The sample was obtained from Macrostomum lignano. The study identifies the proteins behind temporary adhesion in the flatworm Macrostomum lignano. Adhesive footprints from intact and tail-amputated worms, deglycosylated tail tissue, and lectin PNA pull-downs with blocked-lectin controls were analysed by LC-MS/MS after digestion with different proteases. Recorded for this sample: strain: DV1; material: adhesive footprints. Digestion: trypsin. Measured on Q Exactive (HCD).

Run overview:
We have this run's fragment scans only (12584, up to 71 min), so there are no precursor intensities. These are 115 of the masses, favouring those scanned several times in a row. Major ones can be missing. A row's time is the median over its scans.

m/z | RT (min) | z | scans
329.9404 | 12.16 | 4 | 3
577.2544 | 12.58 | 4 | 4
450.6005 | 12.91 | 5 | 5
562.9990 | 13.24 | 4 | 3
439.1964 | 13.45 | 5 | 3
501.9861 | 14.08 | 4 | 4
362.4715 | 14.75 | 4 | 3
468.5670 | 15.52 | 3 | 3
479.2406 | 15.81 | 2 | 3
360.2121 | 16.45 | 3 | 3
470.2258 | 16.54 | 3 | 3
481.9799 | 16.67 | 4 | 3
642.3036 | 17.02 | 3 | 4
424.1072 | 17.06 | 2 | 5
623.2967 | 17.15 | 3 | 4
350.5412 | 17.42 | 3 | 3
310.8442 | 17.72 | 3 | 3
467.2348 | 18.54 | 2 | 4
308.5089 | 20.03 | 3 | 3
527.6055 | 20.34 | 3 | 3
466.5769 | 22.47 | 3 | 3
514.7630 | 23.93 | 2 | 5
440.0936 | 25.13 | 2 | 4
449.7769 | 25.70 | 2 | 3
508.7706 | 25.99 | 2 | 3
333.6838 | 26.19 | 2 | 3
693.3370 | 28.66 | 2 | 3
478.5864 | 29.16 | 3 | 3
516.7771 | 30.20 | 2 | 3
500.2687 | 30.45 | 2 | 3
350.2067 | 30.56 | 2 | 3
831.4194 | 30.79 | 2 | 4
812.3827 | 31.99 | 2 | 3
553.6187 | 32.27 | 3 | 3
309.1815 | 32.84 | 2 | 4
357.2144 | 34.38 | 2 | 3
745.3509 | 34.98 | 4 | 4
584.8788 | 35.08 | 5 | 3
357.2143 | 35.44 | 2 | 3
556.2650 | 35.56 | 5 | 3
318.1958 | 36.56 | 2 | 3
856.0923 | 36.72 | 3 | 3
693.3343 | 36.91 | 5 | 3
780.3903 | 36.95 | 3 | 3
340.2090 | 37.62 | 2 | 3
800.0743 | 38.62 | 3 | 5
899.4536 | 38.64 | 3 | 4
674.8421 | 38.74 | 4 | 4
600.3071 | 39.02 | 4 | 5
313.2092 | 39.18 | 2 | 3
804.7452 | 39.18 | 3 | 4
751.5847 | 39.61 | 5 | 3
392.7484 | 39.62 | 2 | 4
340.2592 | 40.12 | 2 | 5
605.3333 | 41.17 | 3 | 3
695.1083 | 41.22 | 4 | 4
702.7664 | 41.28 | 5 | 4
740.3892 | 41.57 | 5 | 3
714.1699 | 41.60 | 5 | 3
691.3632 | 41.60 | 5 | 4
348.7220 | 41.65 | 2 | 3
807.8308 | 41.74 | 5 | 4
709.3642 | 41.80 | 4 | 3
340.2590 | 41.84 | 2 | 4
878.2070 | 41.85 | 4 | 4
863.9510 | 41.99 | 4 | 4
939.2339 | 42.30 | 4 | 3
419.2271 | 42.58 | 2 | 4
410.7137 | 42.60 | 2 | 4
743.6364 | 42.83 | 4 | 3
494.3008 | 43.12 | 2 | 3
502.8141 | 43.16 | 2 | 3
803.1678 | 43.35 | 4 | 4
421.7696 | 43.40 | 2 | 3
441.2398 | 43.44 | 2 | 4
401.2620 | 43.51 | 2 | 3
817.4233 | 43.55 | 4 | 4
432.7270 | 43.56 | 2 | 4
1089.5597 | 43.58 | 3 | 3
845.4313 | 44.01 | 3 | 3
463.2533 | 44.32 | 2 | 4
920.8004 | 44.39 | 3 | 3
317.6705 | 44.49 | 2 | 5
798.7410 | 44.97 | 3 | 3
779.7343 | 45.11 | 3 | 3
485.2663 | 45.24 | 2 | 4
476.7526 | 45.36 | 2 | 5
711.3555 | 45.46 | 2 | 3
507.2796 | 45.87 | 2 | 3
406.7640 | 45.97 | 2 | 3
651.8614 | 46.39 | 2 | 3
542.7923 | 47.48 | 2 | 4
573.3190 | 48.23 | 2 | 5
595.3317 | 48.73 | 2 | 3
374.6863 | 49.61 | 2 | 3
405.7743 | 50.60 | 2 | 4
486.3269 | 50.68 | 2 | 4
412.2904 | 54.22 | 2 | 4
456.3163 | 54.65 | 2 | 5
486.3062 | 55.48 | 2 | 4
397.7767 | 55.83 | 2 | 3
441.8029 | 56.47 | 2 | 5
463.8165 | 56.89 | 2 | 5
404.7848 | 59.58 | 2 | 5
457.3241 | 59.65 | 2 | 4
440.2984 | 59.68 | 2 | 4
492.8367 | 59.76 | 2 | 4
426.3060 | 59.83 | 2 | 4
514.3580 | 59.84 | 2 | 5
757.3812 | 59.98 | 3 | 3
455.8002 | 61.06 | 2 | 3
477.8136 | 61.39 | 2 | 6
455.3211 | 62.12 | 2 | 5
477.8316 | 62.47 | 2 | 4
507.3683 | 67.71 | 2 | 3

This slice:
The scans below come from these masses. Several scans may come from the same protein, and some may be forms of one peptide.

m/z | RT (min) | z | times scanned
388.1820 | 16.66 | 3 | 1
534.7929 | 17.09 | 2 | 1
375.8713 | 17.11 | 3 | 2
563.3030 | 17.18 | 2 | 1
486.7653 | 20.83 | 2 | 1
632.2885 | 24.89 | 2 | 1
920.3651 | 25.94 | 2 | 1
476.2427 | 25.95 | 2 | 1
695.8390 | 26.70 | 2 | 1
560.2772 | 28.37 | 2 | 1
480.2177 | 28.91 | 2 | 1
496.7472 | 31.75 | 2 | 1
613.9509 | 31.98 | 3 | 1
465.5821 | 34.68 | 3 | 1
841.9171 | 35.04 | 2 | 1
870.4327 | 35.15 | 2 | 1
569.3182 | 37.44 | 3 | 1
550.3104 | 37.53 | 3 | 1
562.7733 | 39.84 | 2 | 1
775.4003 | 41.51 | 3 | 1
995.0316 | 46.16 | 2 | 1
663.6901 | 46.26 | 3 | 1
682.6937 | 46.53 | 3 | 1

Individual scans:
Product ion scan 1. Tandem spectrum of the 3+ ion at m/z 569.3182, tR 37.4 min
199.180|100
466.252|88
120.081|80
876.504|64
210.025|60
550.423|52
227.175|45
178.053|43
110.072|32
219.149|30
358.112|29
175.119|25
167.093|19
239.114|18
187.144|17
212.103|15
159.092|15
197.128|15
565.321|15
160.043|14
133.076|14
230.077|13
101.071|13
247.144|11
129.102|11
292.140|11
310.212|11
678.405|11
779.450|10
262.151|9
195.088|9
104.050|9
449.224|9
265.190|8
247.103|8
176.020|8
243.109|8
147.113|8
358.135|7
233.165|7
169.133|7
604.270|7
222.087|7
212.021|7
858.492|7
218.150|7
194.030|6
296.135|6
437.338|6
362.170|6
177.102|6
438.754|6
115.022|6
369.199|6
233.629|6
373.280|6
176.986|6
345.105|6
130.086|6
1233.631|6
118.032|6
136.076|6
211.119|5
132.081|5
Fragment assignments:
imm. Q	101.071
imm. H	110.072
imm. F	120.081
internal-VP-28	169.133
y1	175.119
internal-VP	197.128
a2	199.180
internal-FV-28	219.149
b2	227.175
internal-DN	230.077
y3^2	233.629
internal-NQ	243.109
internal-FV	247.144
internal-PH[Carbamidomethyl]	292.140
internal-LVP	310.212
internal-DNQ	358.135
internal-FVD	362.170
y2	369.199
y7^2	438.754
y3-17	449.224
y3	466.252
y4	565.321
y5	678.405
y6	779.450
y7-18	858.492
y7	876.504
y10	1233.631
Potential peptides:
  LLFVDNQPTLVPH[Carbamidomethyl]R: 90%
Protein: VWFA domain-containing protein (BOX15_Mlig022224g1, A0A267GJ37)

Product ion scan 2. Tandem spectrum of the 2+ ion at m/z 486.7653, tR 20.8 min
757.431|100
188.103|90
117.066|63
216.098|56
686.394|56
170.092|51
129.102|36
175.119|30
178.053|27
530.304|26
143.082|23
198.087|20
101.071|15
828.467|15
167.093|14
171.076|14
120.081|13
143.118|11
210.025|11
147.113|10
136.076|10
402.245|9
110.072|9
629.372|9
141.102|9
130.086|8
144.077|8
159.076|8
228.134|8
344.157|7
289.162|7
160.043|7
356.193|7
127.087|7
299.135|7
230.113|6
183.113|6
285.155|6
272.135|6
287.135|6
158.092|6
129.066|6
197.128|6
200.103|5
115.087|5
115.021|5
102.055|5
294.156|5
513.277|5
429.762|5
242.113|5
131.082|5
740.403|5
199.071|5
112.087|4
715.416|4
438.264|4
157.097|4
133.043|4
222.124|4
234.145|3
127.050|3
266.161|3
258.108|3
Fragment assignments:
imm. Q	101.071
imm. R-17	112.087
internal-AA-28	115.087
a1	117.066
internal-AG	129.066
internal-GV-28	129.102
internal-AA	143.082
internal-GV	157.097
y1-17	158.092
y1	175.119
a2	188.103
b2-18	198.087
internal-AAG	200.103
b2	216.098
internal-VQ	228.134
y2-17	272.135
internal-GVQ	285.155
b3	287.135
y2	289.162
b4	344.157
internal-QIN	356.193
y3	402.245
y4-17	513.277
y4	530.304
y5	629.372
y6	686.394
y7-17	740.403
y7	757.431
y8	828.467
Potential peptides:
  [Carbamidomethyl]-SAAGVQINR: 80%
Protein: VWFA domain-containing protein (BOX15_Mlig022224g1, A0A267GJ37), if the peptide is right

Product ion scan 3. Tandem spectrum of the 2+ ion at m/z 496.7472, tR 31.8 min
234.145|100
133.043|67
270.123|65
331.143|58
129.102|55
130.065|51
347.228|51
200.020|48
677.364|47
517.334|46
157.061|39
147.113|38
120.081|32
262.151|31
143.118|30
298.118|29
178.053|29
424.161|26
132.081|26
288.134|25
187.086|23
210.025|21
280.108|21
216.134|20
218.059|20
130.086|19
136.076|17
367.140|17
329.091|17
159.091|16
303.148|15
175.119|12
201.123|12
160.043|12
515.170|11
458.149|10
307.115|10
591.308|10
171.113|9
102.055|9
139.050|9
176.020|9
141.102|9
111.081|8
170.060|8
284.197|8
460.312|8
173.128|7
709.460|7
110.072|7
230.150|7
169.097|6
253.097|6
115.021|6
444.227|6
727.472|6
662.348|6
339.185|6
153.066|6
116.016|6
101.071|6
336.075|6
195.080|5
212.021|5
Fragment assignments:
a1	102.055
y1-18	129.102
y1-17	130.086
imm. C(cam)	133.043
y1	147.113
imm. W	159.091
y2-18	216.134
y2	234.145
internal-GII	284.197
a2	288.134
b2-18	298.118
internal-C[Carbamidomethyl]GI	331.143
y6^2	339.185
y3	347.228
internal-C[Carbamidomethyl]GII	444.227
b3-18	458.149
y4	460.312
b4-18	515.170
y5	517.334
y6	677.364
Potential peptides:
  EWC[Carbamidomethyl]GIISK: 98%
Protein: VWFA domain-containing protein (BOX15_Mlig022224g1, A0A267GJ37)

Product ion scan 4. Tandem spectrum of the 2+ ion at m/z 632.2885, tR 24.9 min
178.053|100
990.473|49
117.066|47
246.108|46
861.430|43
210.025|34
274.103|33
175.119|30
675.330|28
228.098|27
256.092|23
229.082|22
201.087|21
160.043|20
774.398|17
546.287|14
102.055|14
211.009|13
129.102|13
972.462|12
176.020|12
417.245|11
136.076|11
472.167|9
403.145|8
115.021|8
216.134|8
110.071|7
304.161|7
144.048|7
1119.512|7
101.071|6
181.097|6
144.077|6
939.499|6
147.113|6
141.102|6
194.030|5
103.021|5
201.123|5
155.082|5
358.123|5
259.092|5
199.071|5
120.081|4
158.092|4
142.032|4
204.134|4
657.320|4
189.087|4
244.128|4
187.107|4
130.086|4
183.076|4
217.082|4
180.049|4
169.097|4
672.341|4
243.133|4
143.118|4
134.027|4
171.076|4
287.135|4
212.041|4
Fragment assignments:
imm. E	102.055
a1	117.066
y1-17	158.092
internal-SV-18	169.097
y1	175.119
internal-SV	187.107
internal-ES-28	189.087
internal-ES-18	199.071
internal-ES	217.082
internal-EI	243.133
a2	246.108
b2-18	256.092
internal-EE	259.092
b2	274.103
y2-17	287.135
y2	304.161
b3	403.145
y3	417.245
b4-18	472.167
y4	546.287
y5-18	657.320
y5	675.330
y6	774.398
y7	861.430
y8-18	972.462
y8	990.473
y9	1119.512
Potential peptides:
  [Carbamidomethyl]-SEESVEEIER: 85%
Protein: VWFA domain-containing protein (BOX15_Mlig022224g1, A0A267GJ37)

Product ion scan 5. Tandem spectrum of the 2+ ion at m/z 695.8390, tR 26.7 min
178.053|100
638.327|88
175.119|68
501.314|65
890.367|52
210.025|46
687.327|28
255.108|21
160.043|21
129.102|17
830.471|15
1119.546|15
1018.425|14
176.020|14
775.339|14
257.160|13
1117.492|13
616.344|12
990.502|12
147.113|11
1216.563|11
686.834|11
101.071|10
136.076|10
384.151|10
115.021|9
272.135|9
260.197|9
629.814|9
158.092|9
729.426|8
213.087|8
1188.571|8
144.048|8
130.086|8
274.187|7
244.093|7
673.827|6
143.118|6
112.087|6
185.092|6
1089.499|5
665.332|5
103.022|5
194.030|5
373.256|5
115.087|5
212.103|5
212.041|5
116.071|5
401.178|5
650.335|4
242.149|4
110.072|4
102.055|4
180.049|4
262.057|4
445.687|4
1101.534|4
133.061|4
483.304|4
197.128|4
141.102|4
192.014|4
Fragment assignments:
imm. Q	101.071
imm. E	102.055
imm. R-17	112.087
y1-17	158.092
y1	175.119
internal-DQ	244.093
b2-17	255.108
y2-17	257.160
b2	272.135
y2	274.187
y3	373.256
b3-17	384.151
b3	401.178
b7^2	445.687
y4-18	483.304
y4	501.314
y5	616.344
y10-17^2	629.814
y10^2	638.327
p-18^2	686.834
p-17^2	687.327
y6	729.426
b6	775.339
y7	830.471
b7	890.367
y8	990.502
b8	1018.425
a9	1089.499
y9-18	1101.534
b9	1117.492
y9	1119.546
a10	1188.571
b10	1216.563
Potential peptides:
  DREC[Carbamidomethyl]TLDQVVR: 99%
Protein: VWFA domain-containing protein (BOX15_Mlig022224g1, A0A267GJ37)

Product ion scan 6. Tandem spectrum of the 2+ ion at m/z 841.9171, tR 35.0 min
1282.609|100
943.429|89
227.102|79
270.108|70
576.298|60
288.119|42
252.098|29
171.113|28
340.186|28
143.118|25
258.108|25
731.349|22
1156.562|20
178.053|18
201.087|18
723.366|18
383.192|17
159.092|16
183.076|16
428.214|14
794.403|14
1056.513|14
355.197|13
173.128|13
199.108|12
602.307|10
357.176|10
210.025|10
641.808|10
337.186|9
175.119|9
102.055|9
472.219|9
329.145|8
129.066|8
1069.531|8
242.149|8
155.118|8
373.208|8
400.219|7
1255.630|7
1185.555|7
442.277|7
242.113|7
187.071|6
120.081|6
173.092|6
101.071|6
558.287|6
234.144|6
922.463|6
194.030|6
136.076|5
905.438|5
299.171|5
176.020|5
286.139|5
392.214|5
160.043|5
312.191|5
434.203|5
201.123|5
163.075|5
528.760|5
Fragment assignments:
imm. Q	101.071
imm. E	102.055
imm. F	120.081
a2	143.118
b2	171.113
y2	234.144
b3	242.149
internal-AGE	258.108
internal-GEV	286.139
b4	299.171
internal-VAGE	357.176
y4	392.214
a5	400.219
b5	428.214
internal-SFQA	434.203
y6-18	558.287
y6	576.298
y7	723.366
y8	794.403
y9-17	905.438
y9	922.463
y10	1069.531
y11	1156.562
y12	1255.630
Potential peptides:
  AVAGEVSFQAFPSSASK: 90%
Protein: VWFA domain-containing protein (BOX15_Mlig022224g1, A0A267GJ37)

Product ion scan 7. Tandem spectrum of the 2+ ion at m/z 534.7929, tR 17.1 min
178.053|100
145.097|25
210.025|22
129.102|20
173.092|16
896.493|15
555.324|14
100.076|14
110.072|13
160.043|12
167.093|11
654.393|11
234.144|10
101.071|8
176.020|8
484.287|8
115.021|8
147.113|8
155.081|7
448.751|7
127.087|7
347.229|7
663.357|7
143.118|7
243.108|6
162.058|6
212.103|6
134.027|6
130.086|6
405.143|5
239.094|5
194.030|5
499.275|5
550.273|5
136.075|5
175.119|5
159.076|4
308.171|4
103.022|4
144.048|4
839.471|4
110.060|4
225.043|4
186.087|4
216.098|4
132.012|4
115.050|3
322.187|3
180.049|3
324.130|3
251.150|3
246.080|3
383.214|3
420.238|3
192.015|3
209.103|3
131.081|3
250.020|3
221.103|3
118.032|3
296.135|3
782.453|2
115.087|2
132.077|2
Fragment assignments:
imm. Q	101.071
imm. H	110.072
y1-18	129.102
y1-17	130.086
a2	145.097
y1	147.113
b2-18	155.081
b2	173.092
b3-18	212.103
internal-TGG	216.098
y2	234.144
internal-GGQ	243.108
internal-VAH	308.171
internal-AHL	322.187
y3	347.229
y7-17^2	383.214
y8^2	420.238
y9^2	448.751
y4	484.287
y10^2	499.275
y5	555.324
y6	654.393
y7	782.453
y8	839.471
y9	896.493
Potential peptides:
  ATGGQVAHLSK: 99%
Protein: VWFA domain-containing protein (BOX15_Mlig022224g1, A0A267GJ37)

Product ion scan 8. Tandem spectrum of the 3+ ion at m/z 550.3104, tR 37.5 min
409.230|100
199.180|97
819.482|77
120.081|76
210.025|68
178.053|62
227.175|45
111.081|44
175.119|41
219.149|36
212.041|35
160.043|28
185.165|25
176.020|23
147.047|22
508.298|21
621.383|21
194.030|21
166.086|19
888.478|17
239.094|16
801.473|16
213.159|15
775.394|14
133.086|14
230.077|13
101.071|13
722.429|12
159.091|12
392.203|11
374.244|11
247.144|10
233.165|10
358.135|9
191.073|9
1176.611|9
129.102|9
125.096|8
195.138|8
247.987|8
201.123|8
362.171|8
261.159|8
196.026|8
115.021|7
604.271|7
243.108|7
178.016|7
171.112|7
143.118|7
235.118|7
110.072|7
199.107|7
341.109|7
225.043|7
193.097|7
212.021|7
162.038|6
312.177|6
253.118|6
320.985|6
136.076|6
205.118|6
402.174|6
Against scan 1, this peptide measures about 57.02 Da lighter. Shared peaks include scan 1's b2 and y1. Moved by the same mass, divided by the ion's charge: scan 1's y2 to 312.177, y3 to 409.230, y3^2 to 205.118, y4 to 508.298, y5 to 621.383.
Fragment assignments:
imm. Q	101.071
imm. H	110.072
imm. F	120.081
internal-PT-28	171.112
y1	175.119
internal-LV-28	185.165
internal-PT	199.107
a2	199.180
y3^2	205.118
internal-LV	213.159
internal-FV-28	219.149
b2	227.175
internal-DN	230.077
internal-LF-28	233.165
internal-PH	235.118
internal-NQ	243.108
internal-FV	247.144
internal-LF	261.159
y2	312.177
internal-DNQ	358.135
internal-FVD	362.171
b3	374.244
y3-17	392.203
y3	409.230
y4	508.298
y5	621.383
y6	722.429
y7-18	801.473
y7	819.482
y10	1176.611
Potential peptides:
  LLFVDNQPTLVPHR: 99%
Protein: VWFA domain-containing protein (BOX15_Mlig022224g1, A0A267GJ37)

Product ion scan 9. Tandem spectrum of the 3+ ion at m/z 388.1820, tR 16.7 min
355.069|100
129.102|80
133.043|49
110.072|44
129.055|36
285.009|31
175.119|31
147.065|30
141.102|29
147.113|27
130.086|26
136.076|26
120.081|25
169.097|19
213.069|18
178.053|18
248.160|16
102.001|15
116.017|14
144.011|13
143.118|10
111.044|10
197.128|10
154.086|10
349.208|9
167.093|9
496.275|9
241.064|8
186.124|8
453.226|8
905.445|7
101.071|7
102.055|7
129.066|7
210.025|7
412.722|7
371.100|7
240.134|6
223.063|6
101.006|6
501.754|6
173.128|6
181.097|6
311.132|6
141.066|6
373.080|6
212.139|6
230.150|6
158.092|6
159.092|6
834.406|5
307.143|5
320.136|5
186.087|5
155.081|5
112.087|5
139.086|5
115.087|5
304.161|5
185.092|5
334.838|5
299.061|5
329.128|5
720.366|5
Fragment assignments:
imm. H	110.072
imm. F	120.081
y1-18	129.102
y1-17	130.086
a1	133.043
y1	147.113
y2-18	230.150
y2	248.160
b3	329.128
y9^3	334.838
y3	349.208
y8^2	453.226
y4	496.275
y9^2	501.754
y6	720.366
y7	834.406
y8	905.445
Potential peptides:
  C[Carbamidomethyl]PANSHFTTK: 99%
Protein: VWFA domain-containing protein (BOX15_Mlig022224g1, A0A267GJ37)

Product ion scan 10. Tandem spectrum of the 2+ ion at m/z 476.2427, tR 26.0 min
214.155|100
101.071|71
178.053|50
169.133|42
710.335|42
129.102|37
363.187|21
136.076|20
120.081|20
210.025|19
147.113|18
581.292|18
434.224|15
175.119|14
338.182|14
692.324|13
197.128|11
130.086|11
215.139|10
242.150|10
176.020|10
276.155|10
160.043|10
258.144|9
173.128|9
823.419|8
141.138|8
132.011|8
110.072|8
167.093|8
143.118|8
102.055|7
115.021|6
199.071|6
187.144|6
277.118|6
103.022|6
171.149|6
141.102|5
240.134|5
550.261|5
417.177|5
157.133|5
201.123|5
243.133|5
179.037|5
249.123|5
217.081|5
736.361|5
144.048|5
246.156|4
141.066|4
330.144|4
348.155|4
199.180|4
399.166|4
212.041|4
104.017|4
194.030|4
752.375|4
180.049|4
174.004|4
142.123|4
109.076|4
Fragment assignments:
a1	101.071
imm. E	102.055
imm. F	120.081
y1-18	129.102
y1-17	130.086
y1	147.113
internal-SE-18	199.071
a2	214.155
internal-IE-28	215.139
internal-SE	217.081
b2	242.150
internal-IE	243.133
internal-EF-28	249.123
y2-18	258.144
y2	276.155
internal-EF	277.118
internal-EFA-18	330.144
internal-EFA	348.155
y3	363.187
y4	434.224
y5	581.292
y6-18	692.324
y6	710.335
y7	823.419
Potential peptides:
  [Carbamidomethyl]-AIEFASEK: 85%
Protein: VWFA domain-containing protein (BOX15_Mlig022224g1, A0A267GJ37)

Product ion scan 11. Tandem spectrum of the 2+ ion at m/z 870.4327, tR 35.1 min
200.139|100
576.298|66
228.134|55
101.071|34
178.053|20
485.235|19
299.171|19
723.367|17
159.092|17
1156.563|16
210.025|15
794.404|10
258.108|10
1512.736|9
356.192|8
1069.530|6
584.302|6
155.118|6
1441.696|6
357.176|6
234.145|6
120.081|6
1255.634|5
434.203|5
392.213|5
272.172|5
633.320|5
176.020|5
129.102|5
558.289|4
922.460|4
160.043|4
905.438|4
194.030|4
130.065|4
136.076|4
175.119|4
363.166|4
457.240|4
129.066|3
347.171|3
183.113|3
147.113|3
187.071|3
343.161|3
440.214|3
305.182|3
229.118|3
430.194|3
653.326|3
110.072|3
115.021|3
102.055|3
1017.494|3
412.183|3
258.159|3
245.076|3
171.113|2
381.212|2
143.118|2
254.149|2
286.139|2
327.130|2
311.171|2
Against scan 6, this peptide measures about 57.03 Da heavier. The peaks in common include that scan's y4, y6, y7, y8, y9, y10, y11 and y12. Moved by the same mass: that scan's b4 to 356.192, b5 to 485.235.
Fragment assignments:
a1	101.071
imm. E	102.055
imm. F	120.081
b1	129.066
y1-18	129.102
internal-VA-28	143.118
y1	147.113
internal-VA	171.113
internal-GE	187.071
a2	200.139
b2	228.134
internal-EV	229.118
y2	234.145
internal-AGE	258.108
internal-GEV	286.139
b3	299.171
y3	305.182
internal-PSSA	343.161
internal-FQA	347.171
b4	356.192
internal-VAGE	357.176
internal-SFQ	363.166
y4	392.213
internal-PSSAS	430.194
internal-SFQA	434.203
a5	457.240
b5	485.235
y6-18	558.289
y6	576.298
b6	584.302
b7-18	653.326
y7	723.367
y8	794.404
y9-17	905.438
y9	922.460
b10	1017.494
y10	1069.530
y11	1156.563
y12	1255.634
y14	1441.696
y15	1512.736
Potential peptides:
  [Carbamidomethyl]-AVAGEVSFQAFPSSASK: 90%
Protein: VWFA domain-containing protein (BOX15_Mlig022224g1, A0A267GJ37)

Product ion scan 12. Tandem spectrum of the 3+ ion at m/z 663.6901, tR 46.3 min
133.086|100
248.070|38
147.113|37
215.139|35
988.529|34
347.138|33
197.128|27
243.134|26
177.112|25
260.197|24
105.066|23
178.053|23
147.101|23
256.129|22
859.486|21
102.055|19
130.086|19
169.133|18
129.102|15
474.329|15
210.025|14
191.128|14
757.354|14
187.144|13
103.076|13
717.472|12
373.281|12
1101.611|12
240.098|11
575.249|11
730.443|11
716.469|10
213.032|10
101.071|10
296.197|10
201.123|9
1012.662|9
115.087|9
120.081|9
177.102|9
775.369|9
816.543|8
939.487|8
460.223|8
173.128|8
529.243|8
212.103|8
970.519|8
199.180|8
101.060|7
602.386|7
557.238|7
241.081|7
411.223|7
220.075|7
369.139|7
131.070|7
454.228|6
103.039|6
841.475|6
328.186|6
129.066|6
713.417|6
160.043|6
Fragment assignments:
imm. Q	101.071
imm. E	102.055
y1-18	129.102
y1-17	130.086
y1	147.113
y3^2	187.144
a2	220.075
b2	248.070
y2	260.197
internal-VID	328.186
b3	347.138
y3	373.281
b4	460.223
y4	474.329
b5-18	557.238
b5	575.249
y5	602.386
y6-17	713.417
y6	730.443
b7-18	757.354
b7	775.369
y7-18	841.475
y7	859.486
y8-18	970.519
y8	988.529
y9	1101.611
Potential peptides:
  SC[Carbamidomethyl]VIDLSLLEEQQTLLK: 99%
Protein: VWFA domain-containing protein (BOX15_Mlig022224g1, A0A267GJ37)

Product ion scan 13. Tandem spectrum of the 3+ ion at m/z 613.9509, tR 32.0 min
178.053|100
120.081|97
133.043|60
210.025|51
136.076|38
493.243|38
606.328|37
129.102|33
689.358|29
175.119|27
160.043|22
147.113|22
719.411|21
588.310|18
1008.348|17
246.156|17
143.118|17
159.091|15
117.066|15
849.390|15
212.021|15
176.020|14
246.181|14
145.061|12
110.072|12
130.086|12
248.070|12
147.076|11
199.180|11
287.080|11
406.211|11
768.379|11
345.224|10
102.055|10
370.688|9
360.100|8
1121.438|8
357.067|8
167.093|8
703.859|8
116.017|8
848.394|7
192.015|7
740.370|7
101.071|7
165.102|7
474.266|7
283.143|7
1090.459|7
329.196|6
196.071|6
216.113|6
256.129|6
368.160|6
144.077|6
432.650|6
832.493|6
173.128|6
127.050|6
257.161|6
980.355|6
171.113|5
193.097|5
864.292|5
Fragment assignments:
imm. E	102.055
a2	117.066
b2-18	127.050
y1-18	129.102
y1-17	130.086
imm. C(cam)	133.043
b2	145.061
y1	147.113
y2	246.181
b3-18	287.080
y3	406.211
y4	493.243
y5	606.328
y11^2	703.859
y6	719.411
y12^2	768.379
y7	832.493
y13^2	848.394
a8	980.355
b8	1008.348
b9	1121.438
Potential peptides:
  GSC[Carbamidomethyl]EC[Carbamidomethyl]REELLISC[Carbamidomethyl]VK: 99%
Protein: VWFA domain-containing protein (BOX15_Mlig022224g1, A0A267GJ37)

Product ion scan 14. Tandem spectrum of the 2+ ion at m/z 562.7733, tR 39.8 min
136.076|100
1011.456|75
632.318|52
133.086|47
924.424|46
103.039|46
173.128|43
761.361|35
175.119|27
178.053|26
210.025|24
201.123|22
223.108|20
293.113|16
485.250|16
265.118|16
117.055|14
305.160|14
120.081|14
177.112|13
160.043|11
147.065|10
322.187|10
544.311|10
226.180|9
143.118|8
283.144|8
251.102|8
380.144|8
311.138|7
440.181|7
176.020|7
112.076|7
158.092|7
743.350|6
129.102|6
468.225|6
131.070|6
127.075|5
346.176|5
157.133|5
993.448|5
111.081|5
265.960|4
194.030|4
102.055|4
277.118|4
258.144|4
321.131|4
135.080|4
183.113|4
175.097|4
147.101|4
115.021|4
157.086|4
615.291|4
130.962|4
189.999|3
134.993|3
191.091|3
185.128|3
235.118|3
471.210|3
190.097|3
Fragment assignments:
imm. E	102.055
imm. F	120.081
imm. Y	136.076
y1-17	158.092
a2	173.128
y1	175.119
b2-18	183.113
b2	201.123
internal-SY-28	223.108
internal-SY	251.102
internal-YE-28	265.118
internal-EF	277.118
internal-FY-28	283.144
internal-YE	293.113
y2-17	305.160
internal-FY	311.138
y2	322.187
b3-18	346.176
internal-SYE	380.144
internal-YEF	440.181
y3-17	468.225
y3	485.250
y4-17	615.291
y4	632.318
y5-18	743.350
y5	761.361
y6	924.424
y7-18	993.448
y7	1011.456
Potential peptides:
  ISYEFYFR: 99%
Protein: VWFA domain-containing protein (BOX15_Mlig022224g1, A0A267GJ37)

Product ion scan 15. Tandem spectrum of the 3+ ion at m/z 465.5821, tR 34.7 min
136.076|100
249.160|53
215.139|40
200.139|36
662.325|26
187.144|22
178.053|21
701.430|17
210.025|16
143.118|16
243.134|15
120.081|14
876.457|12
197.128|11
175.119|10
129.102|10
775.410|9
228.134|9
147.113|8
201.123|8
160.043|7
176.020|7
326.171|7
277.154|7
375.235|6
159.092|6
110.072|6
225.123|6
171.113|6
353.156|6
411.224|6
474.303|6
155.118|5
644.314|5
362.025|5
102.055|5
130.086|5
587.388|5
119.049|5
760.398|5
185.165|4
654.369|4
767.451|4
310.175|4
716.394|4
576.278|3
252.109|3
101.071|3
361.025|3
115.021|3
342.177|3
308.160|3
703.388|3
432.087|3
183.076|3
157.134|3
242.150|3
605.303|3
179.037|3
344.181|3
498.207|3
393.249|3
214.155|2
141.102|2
Fragment assignments:
imm. E	102.055
imm. H	110.072
y1-18	129.102
y1-17	130.086
imm. Y	136.076
y1	147.113
internal-IGG	228.134
a2	249.160
internal-GGH	252.109
b2	277.154
y2	310.175
internal-ELT-18	326.171
internal-ELT	344.181
internal-GGHT	353.156
y3	411.224
y5	605.303
y6-18	644.314
y6	662.325
y7	775.410
y8	876.457
Potential peptides:
  YIELTIGGHTYK: 99%
Protein: VWFA domain-containing protein (BOX15_Mlig022224g1, A0A267GJ37)

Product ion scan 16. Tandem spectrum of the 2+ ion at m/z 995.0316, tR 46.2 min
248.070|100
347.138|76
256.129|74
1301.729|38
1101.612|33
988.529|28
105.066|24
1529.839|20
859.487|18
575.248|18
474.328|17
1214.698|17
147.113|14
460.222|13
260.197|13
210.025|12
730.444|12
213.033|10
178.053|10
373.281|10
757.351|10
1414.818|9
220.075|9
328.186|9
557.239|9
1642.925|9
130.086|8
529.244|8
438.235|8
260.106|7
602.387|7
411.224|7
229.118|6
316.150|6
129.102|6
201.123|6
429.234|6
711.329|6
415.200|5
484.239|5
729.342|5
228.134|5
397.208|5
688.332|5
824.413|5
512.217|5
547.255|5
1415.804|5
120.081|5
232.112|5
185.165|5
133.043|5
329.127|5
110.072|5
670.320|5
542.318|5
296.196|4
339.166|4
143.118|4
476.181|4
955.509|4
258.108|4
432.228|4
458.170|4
The same neutral mass as scan 12, in a different charge state and at about the same time. Recurring here: that scan's y2, y3, y4, y5, y6, y7, y8 and y9.
Fragment assignments:
y1-18	129.102
y1-17	130.086
imm. C(cam)	133.043
y1	147.113
internal-LS	201.123
a2	220.075
internal-ID	229.118
internal-C[Carbamidomethyl]V-28	232.112
b2	248.070
internal-EQ	258.108
internal-C[Carbamidomethyl]V	260.106
y2	260.197
internal-DLS	316.150
internal-VID	328.186
b3-18	329.127
b3	347.138
y3	373.281
internal-IDLS	429.234
a4	432.228
b4	460.222
y4	474.328
a5	547.255
b5-18	557.239
b5	575.248
y5	602.387
b6-18	670.320
b6	688.332
y6	730.444
b7-18	757.351
y7	859.487
y8	988.529
y9	1101.612
y10	1214.698
y11	1301.729
y12	1414.818
y13	1529.839
y14	1642.925
Potential peptides:
  SC[Carbamidomethyl]VIDLSLLEEQQTLLK: 99%
Protein: VWFA domain-containing protein (BOX15_Mlig022224g1, A0A267GJ37)

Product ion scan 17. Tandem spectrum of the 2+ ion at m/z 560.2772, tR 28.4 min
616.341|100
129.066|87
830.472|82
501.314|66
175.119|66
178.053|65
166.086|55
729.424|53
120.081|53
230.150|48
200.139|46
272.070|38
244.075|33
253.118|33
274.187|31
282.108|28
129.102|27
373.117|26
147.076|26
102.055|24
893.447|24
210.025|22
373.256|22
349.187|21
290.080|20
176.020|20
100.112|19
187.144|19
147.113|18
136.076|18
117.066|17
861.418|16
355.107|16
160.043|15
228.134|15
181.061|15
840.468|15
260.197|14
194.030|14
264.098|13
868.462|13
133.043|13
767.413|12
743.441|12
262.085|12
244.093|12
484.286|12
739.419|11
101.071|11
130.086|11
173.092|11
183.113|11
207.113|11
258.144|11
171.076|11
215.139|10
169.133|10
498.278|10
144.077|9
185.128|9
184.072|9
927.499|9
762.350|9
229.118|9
Compared with scan 5, this peptide measures about 271.12 Da lighter. Recurring here: that scan's y1, y2, y3, y4, y5, y6 and y7.
Fragment assignments:
imm. Q	101.071
a1	102.055
imm. C(cam)	133.043
y1	175.119
a2	262.085
b2-18	272.070
y2	274.187
b2	290.080
b3-18	373.117
y3	373.256
y4-17	484.286
y4	501.314
y5	616.341
y6	729.424
y7	830.472
Potential peptides:
  EC[Carbamidomethyl]TLDQVVR: 99%
Protein: VWFA domain-containing protein (BOX15_Mlig022224g1, A0A267GJ37)

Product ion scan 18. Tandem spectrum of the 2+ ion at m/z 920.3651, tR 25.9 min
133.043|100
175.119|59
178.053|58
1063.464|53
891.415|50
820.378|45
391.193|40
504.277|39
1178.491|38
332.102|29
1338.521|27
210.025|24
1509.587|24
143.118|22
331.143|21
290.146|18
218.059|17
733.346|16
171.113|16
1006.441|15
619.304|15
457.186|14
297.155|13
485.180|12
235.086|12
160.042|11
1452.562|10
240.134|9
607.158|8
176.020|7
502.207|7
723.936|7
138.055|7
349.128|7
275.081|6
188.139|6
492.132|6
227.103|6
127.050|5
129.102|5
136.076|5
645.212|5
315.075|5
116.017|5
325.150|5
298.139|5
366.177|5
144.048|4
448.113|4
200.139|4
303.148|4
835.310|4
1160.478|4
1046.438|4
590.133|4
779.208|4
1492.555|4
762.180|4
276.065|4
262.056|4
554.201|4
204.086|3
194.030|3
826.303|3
Fragment assignments:
imm. C(cam)	133.043
a2	143.118
b2	171.113
y1	175.119
internal-C[Carbamidomethyl]G	218.059
internal-NC[Carbamidomethyl]	275.081
internal-C[Carbamidomethyl]D	276.065
y2	290.146
a3	303.148
b3	331.143
internal-C[Carbamidomethyl]GN	332.102
y3	391.193
internal-C[Carbamidomethyl]DGD	448.113
b5-17	485.180
internal-C[Carbamidomethyl]GNC[Carbamidomethyl]	492.132
b5	502.207
y4	504.277
y5	619.304
b6-17	645.212
y6	733.346
y7	820.378
y15-18^2	826.303
y15^2	835.310
y8	891.415
y9	1006.441
y10-17	1046.438
y10	1063.464
y11-18	1160.478
y11	1178.491
y12	1338.521
y13	1452.562
y14-17	1492.555
y14	1509.587
Potential peptides:
  GLC[Carbamidomethyl]GNC[Carbamidomethyl]DGDASNDLTDR: 99%
Protein: VWFA domain-containing protein (BOX15_Mlig022224g1, A0A267GJ37)

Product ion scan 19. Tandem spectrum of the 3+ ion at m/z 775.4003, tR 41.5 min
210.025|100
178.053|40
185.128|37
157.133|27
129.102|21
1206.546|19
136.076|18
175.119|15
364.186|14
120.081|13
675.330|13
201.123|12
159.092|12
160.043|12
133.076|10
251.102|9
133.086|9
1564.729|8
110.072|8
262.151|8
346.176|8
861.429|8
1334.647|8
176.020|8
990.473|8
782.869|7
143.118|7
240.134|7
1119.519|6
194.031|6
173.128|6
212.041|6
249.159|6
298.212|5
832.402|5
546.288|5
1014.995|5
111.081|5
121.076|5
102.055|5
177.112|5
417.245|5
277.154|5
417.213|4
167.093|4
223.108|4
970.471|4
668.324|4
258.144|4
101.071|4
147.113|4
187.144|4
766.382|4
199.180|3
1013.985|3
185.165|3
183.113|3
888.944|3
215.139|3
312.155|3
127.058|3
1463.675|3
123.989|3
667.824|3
Relative to scan 4, the neutral mass is about 1060.62 Da heavier. Recurring here: scan 4's y1, y3, y4, y5, y7, y8 and y9.
Fragment assignments:
imm. E	102.055
imm. Y	136.076
a2	157.133
y1	175.119
b2	185.128
b3	298.212
internal-LSY-18	346.176
internal-LSY	364.186
y3	417.245
y4	546.288
y11^2	667.824
y11^2 iso1	668.324
y5	675.330
y13^2	782.869
y14^2	832.402
y7	861.429
y15^2	888.944
y16^2	970.471
y8	990.473
y17^2	1013.985
y9	1119.519
y10	1206.546
y11	1334.647
y12	1463.675
y13	1564.729
Potential peptides:
  LALSYLVTEKSEESVEEIER: 99%
Protein: VWFA domain-containing protein (BOX15_Mlig022224g1, A0A267GJ37)

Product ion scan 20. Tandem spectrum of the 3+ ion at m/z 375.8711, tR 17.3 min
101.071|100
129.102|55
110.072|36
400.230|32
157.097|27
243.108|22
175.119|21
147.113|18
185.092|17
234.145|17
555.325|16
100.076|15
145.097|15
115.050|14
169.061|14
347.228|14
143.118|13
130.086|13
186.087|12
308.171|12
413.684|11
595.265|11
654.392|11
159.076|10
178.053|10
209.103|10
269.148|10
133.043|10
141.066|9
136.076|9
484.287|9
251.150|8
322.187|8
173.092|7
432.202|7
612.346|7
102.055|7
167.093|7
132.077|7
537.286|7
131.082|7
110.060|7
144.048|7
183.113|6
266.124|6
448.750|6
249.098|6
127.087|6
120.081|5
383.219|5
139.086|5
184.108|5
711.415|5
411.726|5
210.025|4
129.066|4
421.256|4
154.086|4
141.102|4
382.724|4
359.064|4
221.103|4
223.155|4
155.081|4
Relative to scan 7, the neutral mass is about 57.02 Da heavier. Recurring here: scan 7's y1, y2, y3, y4, y5, y6 and y9^2.
Fragment assignments:
a1	101.071
imm. H	110.072
b1	129.066
y1-18	129.102
y1-17	130.086
y1	147.113
y2	234.145
internal-GGQ	243.108
internal-VAH	308.171
internal-AHL	322.187
y3	347.228
y7-18^2	382.724
y7-17^2	383.219
y8-17^2	411.726
internal-VAHL	421.256
y9^2	448.750
y4	484.287
y5	555.325
y6	654.392
Potential peptides:
  [Carbamidomethyl]-ATGGQVAHLSK: 55%
Protein: VWFA domain-containing protein (BOX15_Mlig022224g1, A0A267GJ37), if the peptide is right

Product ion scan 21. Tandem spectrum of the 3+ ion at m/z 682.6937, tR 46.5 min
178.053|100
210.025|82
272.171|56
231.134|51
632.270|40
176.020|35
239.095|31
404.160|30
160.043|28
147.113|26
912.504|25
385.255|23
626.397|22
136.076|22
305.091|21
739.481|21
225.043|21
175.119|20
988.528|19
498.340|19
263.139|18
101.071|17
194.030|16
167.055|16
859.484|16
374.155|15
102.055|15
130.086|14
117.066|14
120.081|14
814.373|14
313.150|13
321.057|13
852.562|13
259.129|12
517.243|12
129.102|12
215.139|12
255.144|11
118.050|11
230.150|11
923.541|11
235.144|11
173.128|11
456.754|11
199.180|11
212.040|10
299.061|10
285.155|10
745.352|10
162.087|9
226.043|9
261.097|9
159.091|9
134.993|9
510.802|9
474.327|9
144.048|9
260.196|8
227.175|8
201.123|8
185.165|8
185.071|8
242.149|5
Relative to scan 16, this peptide measures about 57.01 Da heavier. The peaks in common include that scan's y1, y2, y4, y7 and y8. Shifted by that mass: scan 16's b4 to 517.243, b5 to 632.270, b6 to 745.352.
Fragment assignments:
imm. Q	101.071
imm. E	102.055
a1	117.066
y1-18	129.102
y1-17	130.086
y1	147.113
y2	260.196
b2	305.091
b3	404.160
y4	474.327
b4	517.243
b5	632.270
b6	745.352
b7-18	814.373
y7	859.484
y8	988.528
Potential peptides:
  [Carbamidomethyl]-SC[Carbamidomethyl]VIDLSLLEEQQTLLK: 90%
Protein: VWFA domain-containing protein (BOX15_Mlig022224g1, A0A267GJ37)

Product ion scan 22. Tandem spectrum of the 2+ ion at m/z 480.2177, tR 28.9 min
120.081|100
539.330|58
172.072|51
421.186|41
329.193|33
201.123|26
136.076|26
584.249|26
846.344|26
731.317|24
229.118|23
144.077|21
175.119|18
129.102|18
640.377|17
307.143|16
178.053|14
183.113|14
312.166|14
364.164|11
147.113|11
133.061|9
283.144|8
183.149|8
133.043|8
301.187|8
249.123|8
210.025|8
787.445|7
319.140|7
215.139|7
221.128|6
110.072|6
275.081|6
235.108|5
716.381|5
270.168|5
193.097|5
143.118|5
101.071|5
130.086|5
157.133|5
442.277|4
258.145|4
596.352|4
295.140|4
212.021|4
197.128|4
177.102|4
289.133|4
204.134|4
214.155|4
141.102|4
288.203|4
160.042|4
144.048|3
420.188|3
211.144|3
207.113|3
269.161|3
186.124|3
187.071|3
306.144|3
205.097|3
Fragment assignments:
imm. F	120.081
y1-18	129.102
y1-17	130.086
imm. C(cam)	133.043
imm. Y	136.076
y1	147.113
a2	201.123
b2	229.118
internal-GGC[Carbamidomethyl]	275.081
y2-18	289.133
y2	307.143
y3	364.164
y4	421.186
y5	584.249
y6	731.317
y7	846.344
Potential peptides:
  IDFYGGC[Carbamidomethyl]K: 99%
Protein: VWFA domain-containing protein (BOX15_Mlig022224g1, A0A267GJ37)

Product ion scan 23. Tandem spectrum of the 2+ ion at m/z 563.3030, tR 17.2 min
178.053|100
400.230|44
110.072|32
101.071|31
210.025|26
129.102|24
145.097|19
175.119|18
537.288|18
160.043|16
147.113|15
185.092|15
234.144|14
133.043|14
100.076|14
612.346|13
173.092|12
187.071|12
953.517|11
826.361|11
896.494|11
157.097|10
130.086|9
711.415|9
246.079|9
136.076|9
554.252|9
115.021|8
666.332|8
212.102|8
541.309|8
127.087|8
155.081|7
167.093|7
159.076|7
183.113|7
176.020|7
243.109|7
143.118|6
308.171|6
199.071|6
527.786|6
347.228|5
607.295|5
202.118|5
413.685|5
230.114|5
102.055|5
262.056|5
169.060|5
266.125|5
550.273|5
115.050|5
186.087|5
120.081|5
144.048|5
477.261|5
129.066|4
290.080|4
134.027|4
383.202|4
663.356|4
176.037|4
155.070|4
Compared with scan 7, this peptide measures about 57.02 Da heavier. Shared peaks include scan 7's b2, y1, y2 and y3. Shifted by that mass: that scan's y4 to 541.309, y5 to 612.346, y6 to 711.415, y8 to 896.494, y9 to 953.517.
Fragment assignments:
imm. Q	101.071
imm. H	110.072
y1-18	129.102
y1-17	130.086
a2	145.097
y1	147.113
b2-18	155.081
b2	173.092
a3	202.118
b3-18	212.102
b3	230.114
y2	234.144
internal-GGQ	243.109
y3	347.228
y9^2	477.261
y10^2	527.786
y4	541.309
y5	612.346
y6	711.415
y8	896.494
y9	953.517
Potential peptides:
  ATGGQVAH[Carbamidomethyl]LSK: 90%
Protein: VWFA domain-containing protein (BOX15_Mlig022224g1, A0A267GJ37)

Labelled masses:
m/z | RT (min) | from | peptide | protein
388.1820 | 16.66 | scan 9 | C[Carbamidomethyl]PANSHFTTK | VWFA domain-containing protein (A0A267GJ37)
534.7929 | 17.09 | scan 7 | ATGGQVAHLSK | VWFA domain-containing protein (A0A267GJ37)
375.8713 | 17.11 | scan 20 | [Carbamidomethyl]-ATGGQVAHLSK (uncertain) | VWFA domain-containing protein (A0A267GJ37), if the peptide is right
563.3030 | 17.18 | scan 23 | ATGGQVAH[Carbamidomethyl]LSK | VWFA domain-containing protein (A0A267GJ37)
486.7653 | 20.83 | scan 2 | [Carbamidomethyl]-SAAGVQINR (uncertain) | VWFA domain-containing protein (A0A267GJ37), if the peptide is right
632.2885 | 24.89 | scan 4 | [Carbamidomethyl]-SEESVEEIER | VWFA domain-containing protein (A0A267GJ37)
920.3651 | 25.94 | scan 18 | GLC[Carbamidomethyl]GNC[Carbamidomethyl]DGDASNDLTDR | VWFA domain-containing protein (A0A267GJ37)
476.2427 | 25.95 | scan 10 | [Carbamidomethyl]-AIEFASEK | VWFA domain-containing protein (A0A267GJ37)
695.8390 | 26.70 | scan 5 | DREC[Carbamidomethyl]TLDQVVR | VWFA domain-containing protein (A0A267GJ37)
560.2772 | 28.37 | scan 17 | EC[Carbamidomethyl]TLDQVVR | VWFA domain-containing protein (A0A267GJ37)
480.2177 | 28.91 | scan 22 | IDFYGGC[Carbamidomethyl]K | VWFA domain-containing protein (A0A267GJ37)
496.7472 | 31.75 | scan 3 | EWC[Carbamidomethyl]GIISK | VWFA domain-containing protein (A0A267GJ37)
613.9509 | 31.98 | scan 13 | GSC[Carbamidomethyl]EC[Carbamidomethyl]REELLISC[Carbamidomethyl]VK | VWFA domain-containing protein (A0A267GJ37)
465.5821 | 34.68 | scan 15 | YIELTIGGHTYK | VWFA domain-containing protein (A0A267GJ37)
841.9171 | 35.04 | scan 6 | AVAGEVSFQAFPSSASK | VWFA domain-containing protein (A0A267GJ37)
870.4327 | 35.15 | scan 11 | [Carbamidomethyl]-AVAGEVSFQAFPSSASK | VWFA domain-containing protein (A0A267GJ37)
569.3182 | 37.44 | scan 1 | LLFVDNQPTLVPH[Carbamidomethyl]R | VWFA domain-containing protein (A0A267GJ37)
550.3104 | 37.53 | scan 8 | LLFVDNQPTLVPHR | VWFA domain-containing protein (A0A267GJ37)
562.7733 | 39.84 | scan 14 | ISYEFYFR | VWFA domain-containing protein (A0A267GJ37)
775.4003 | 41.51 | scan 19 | LALSYLVTEKSEESVEEIER | VWFA domain-containing protein (A0A267GJ37)
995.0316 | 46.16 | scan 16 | SC[Carbamidomethyl]VIDLSLLEEQQTLLK | VWFA domain-containing protein (A0A267GJ37)
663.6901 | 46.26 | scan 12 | SC[Carbamidomethyl]VIDLSLLEEQQTLLK | VWFA domain-containing protein (A0A267GJ37)
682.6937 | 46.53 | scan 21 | [Carbamidomethyl]-SC[Carbamidomethyl]VIDLSLLEEQQTLLK | VWFA domain-containing protein (A0A267GJ37)

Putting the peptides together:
- Scans 1, 3, 4, 5, 6, 7, 8, 9, 10, 11, 12, 13, 14, 15, 16, 17, 18, 19, 21, 22 and 23: 16 peptides of VWFA domain-containing protein (BOX15_Mlig022224g1, A0A267GJ37). These scans cover residues 454-464, 477-493, 500-514, 749-756, 793-804, 810-823, 837-844, 872-888, 904-923, 945-952, 966-990, 1024-1033 and 1195-1205 of its 4112 residues. Scans 2 and 20 may belong here too.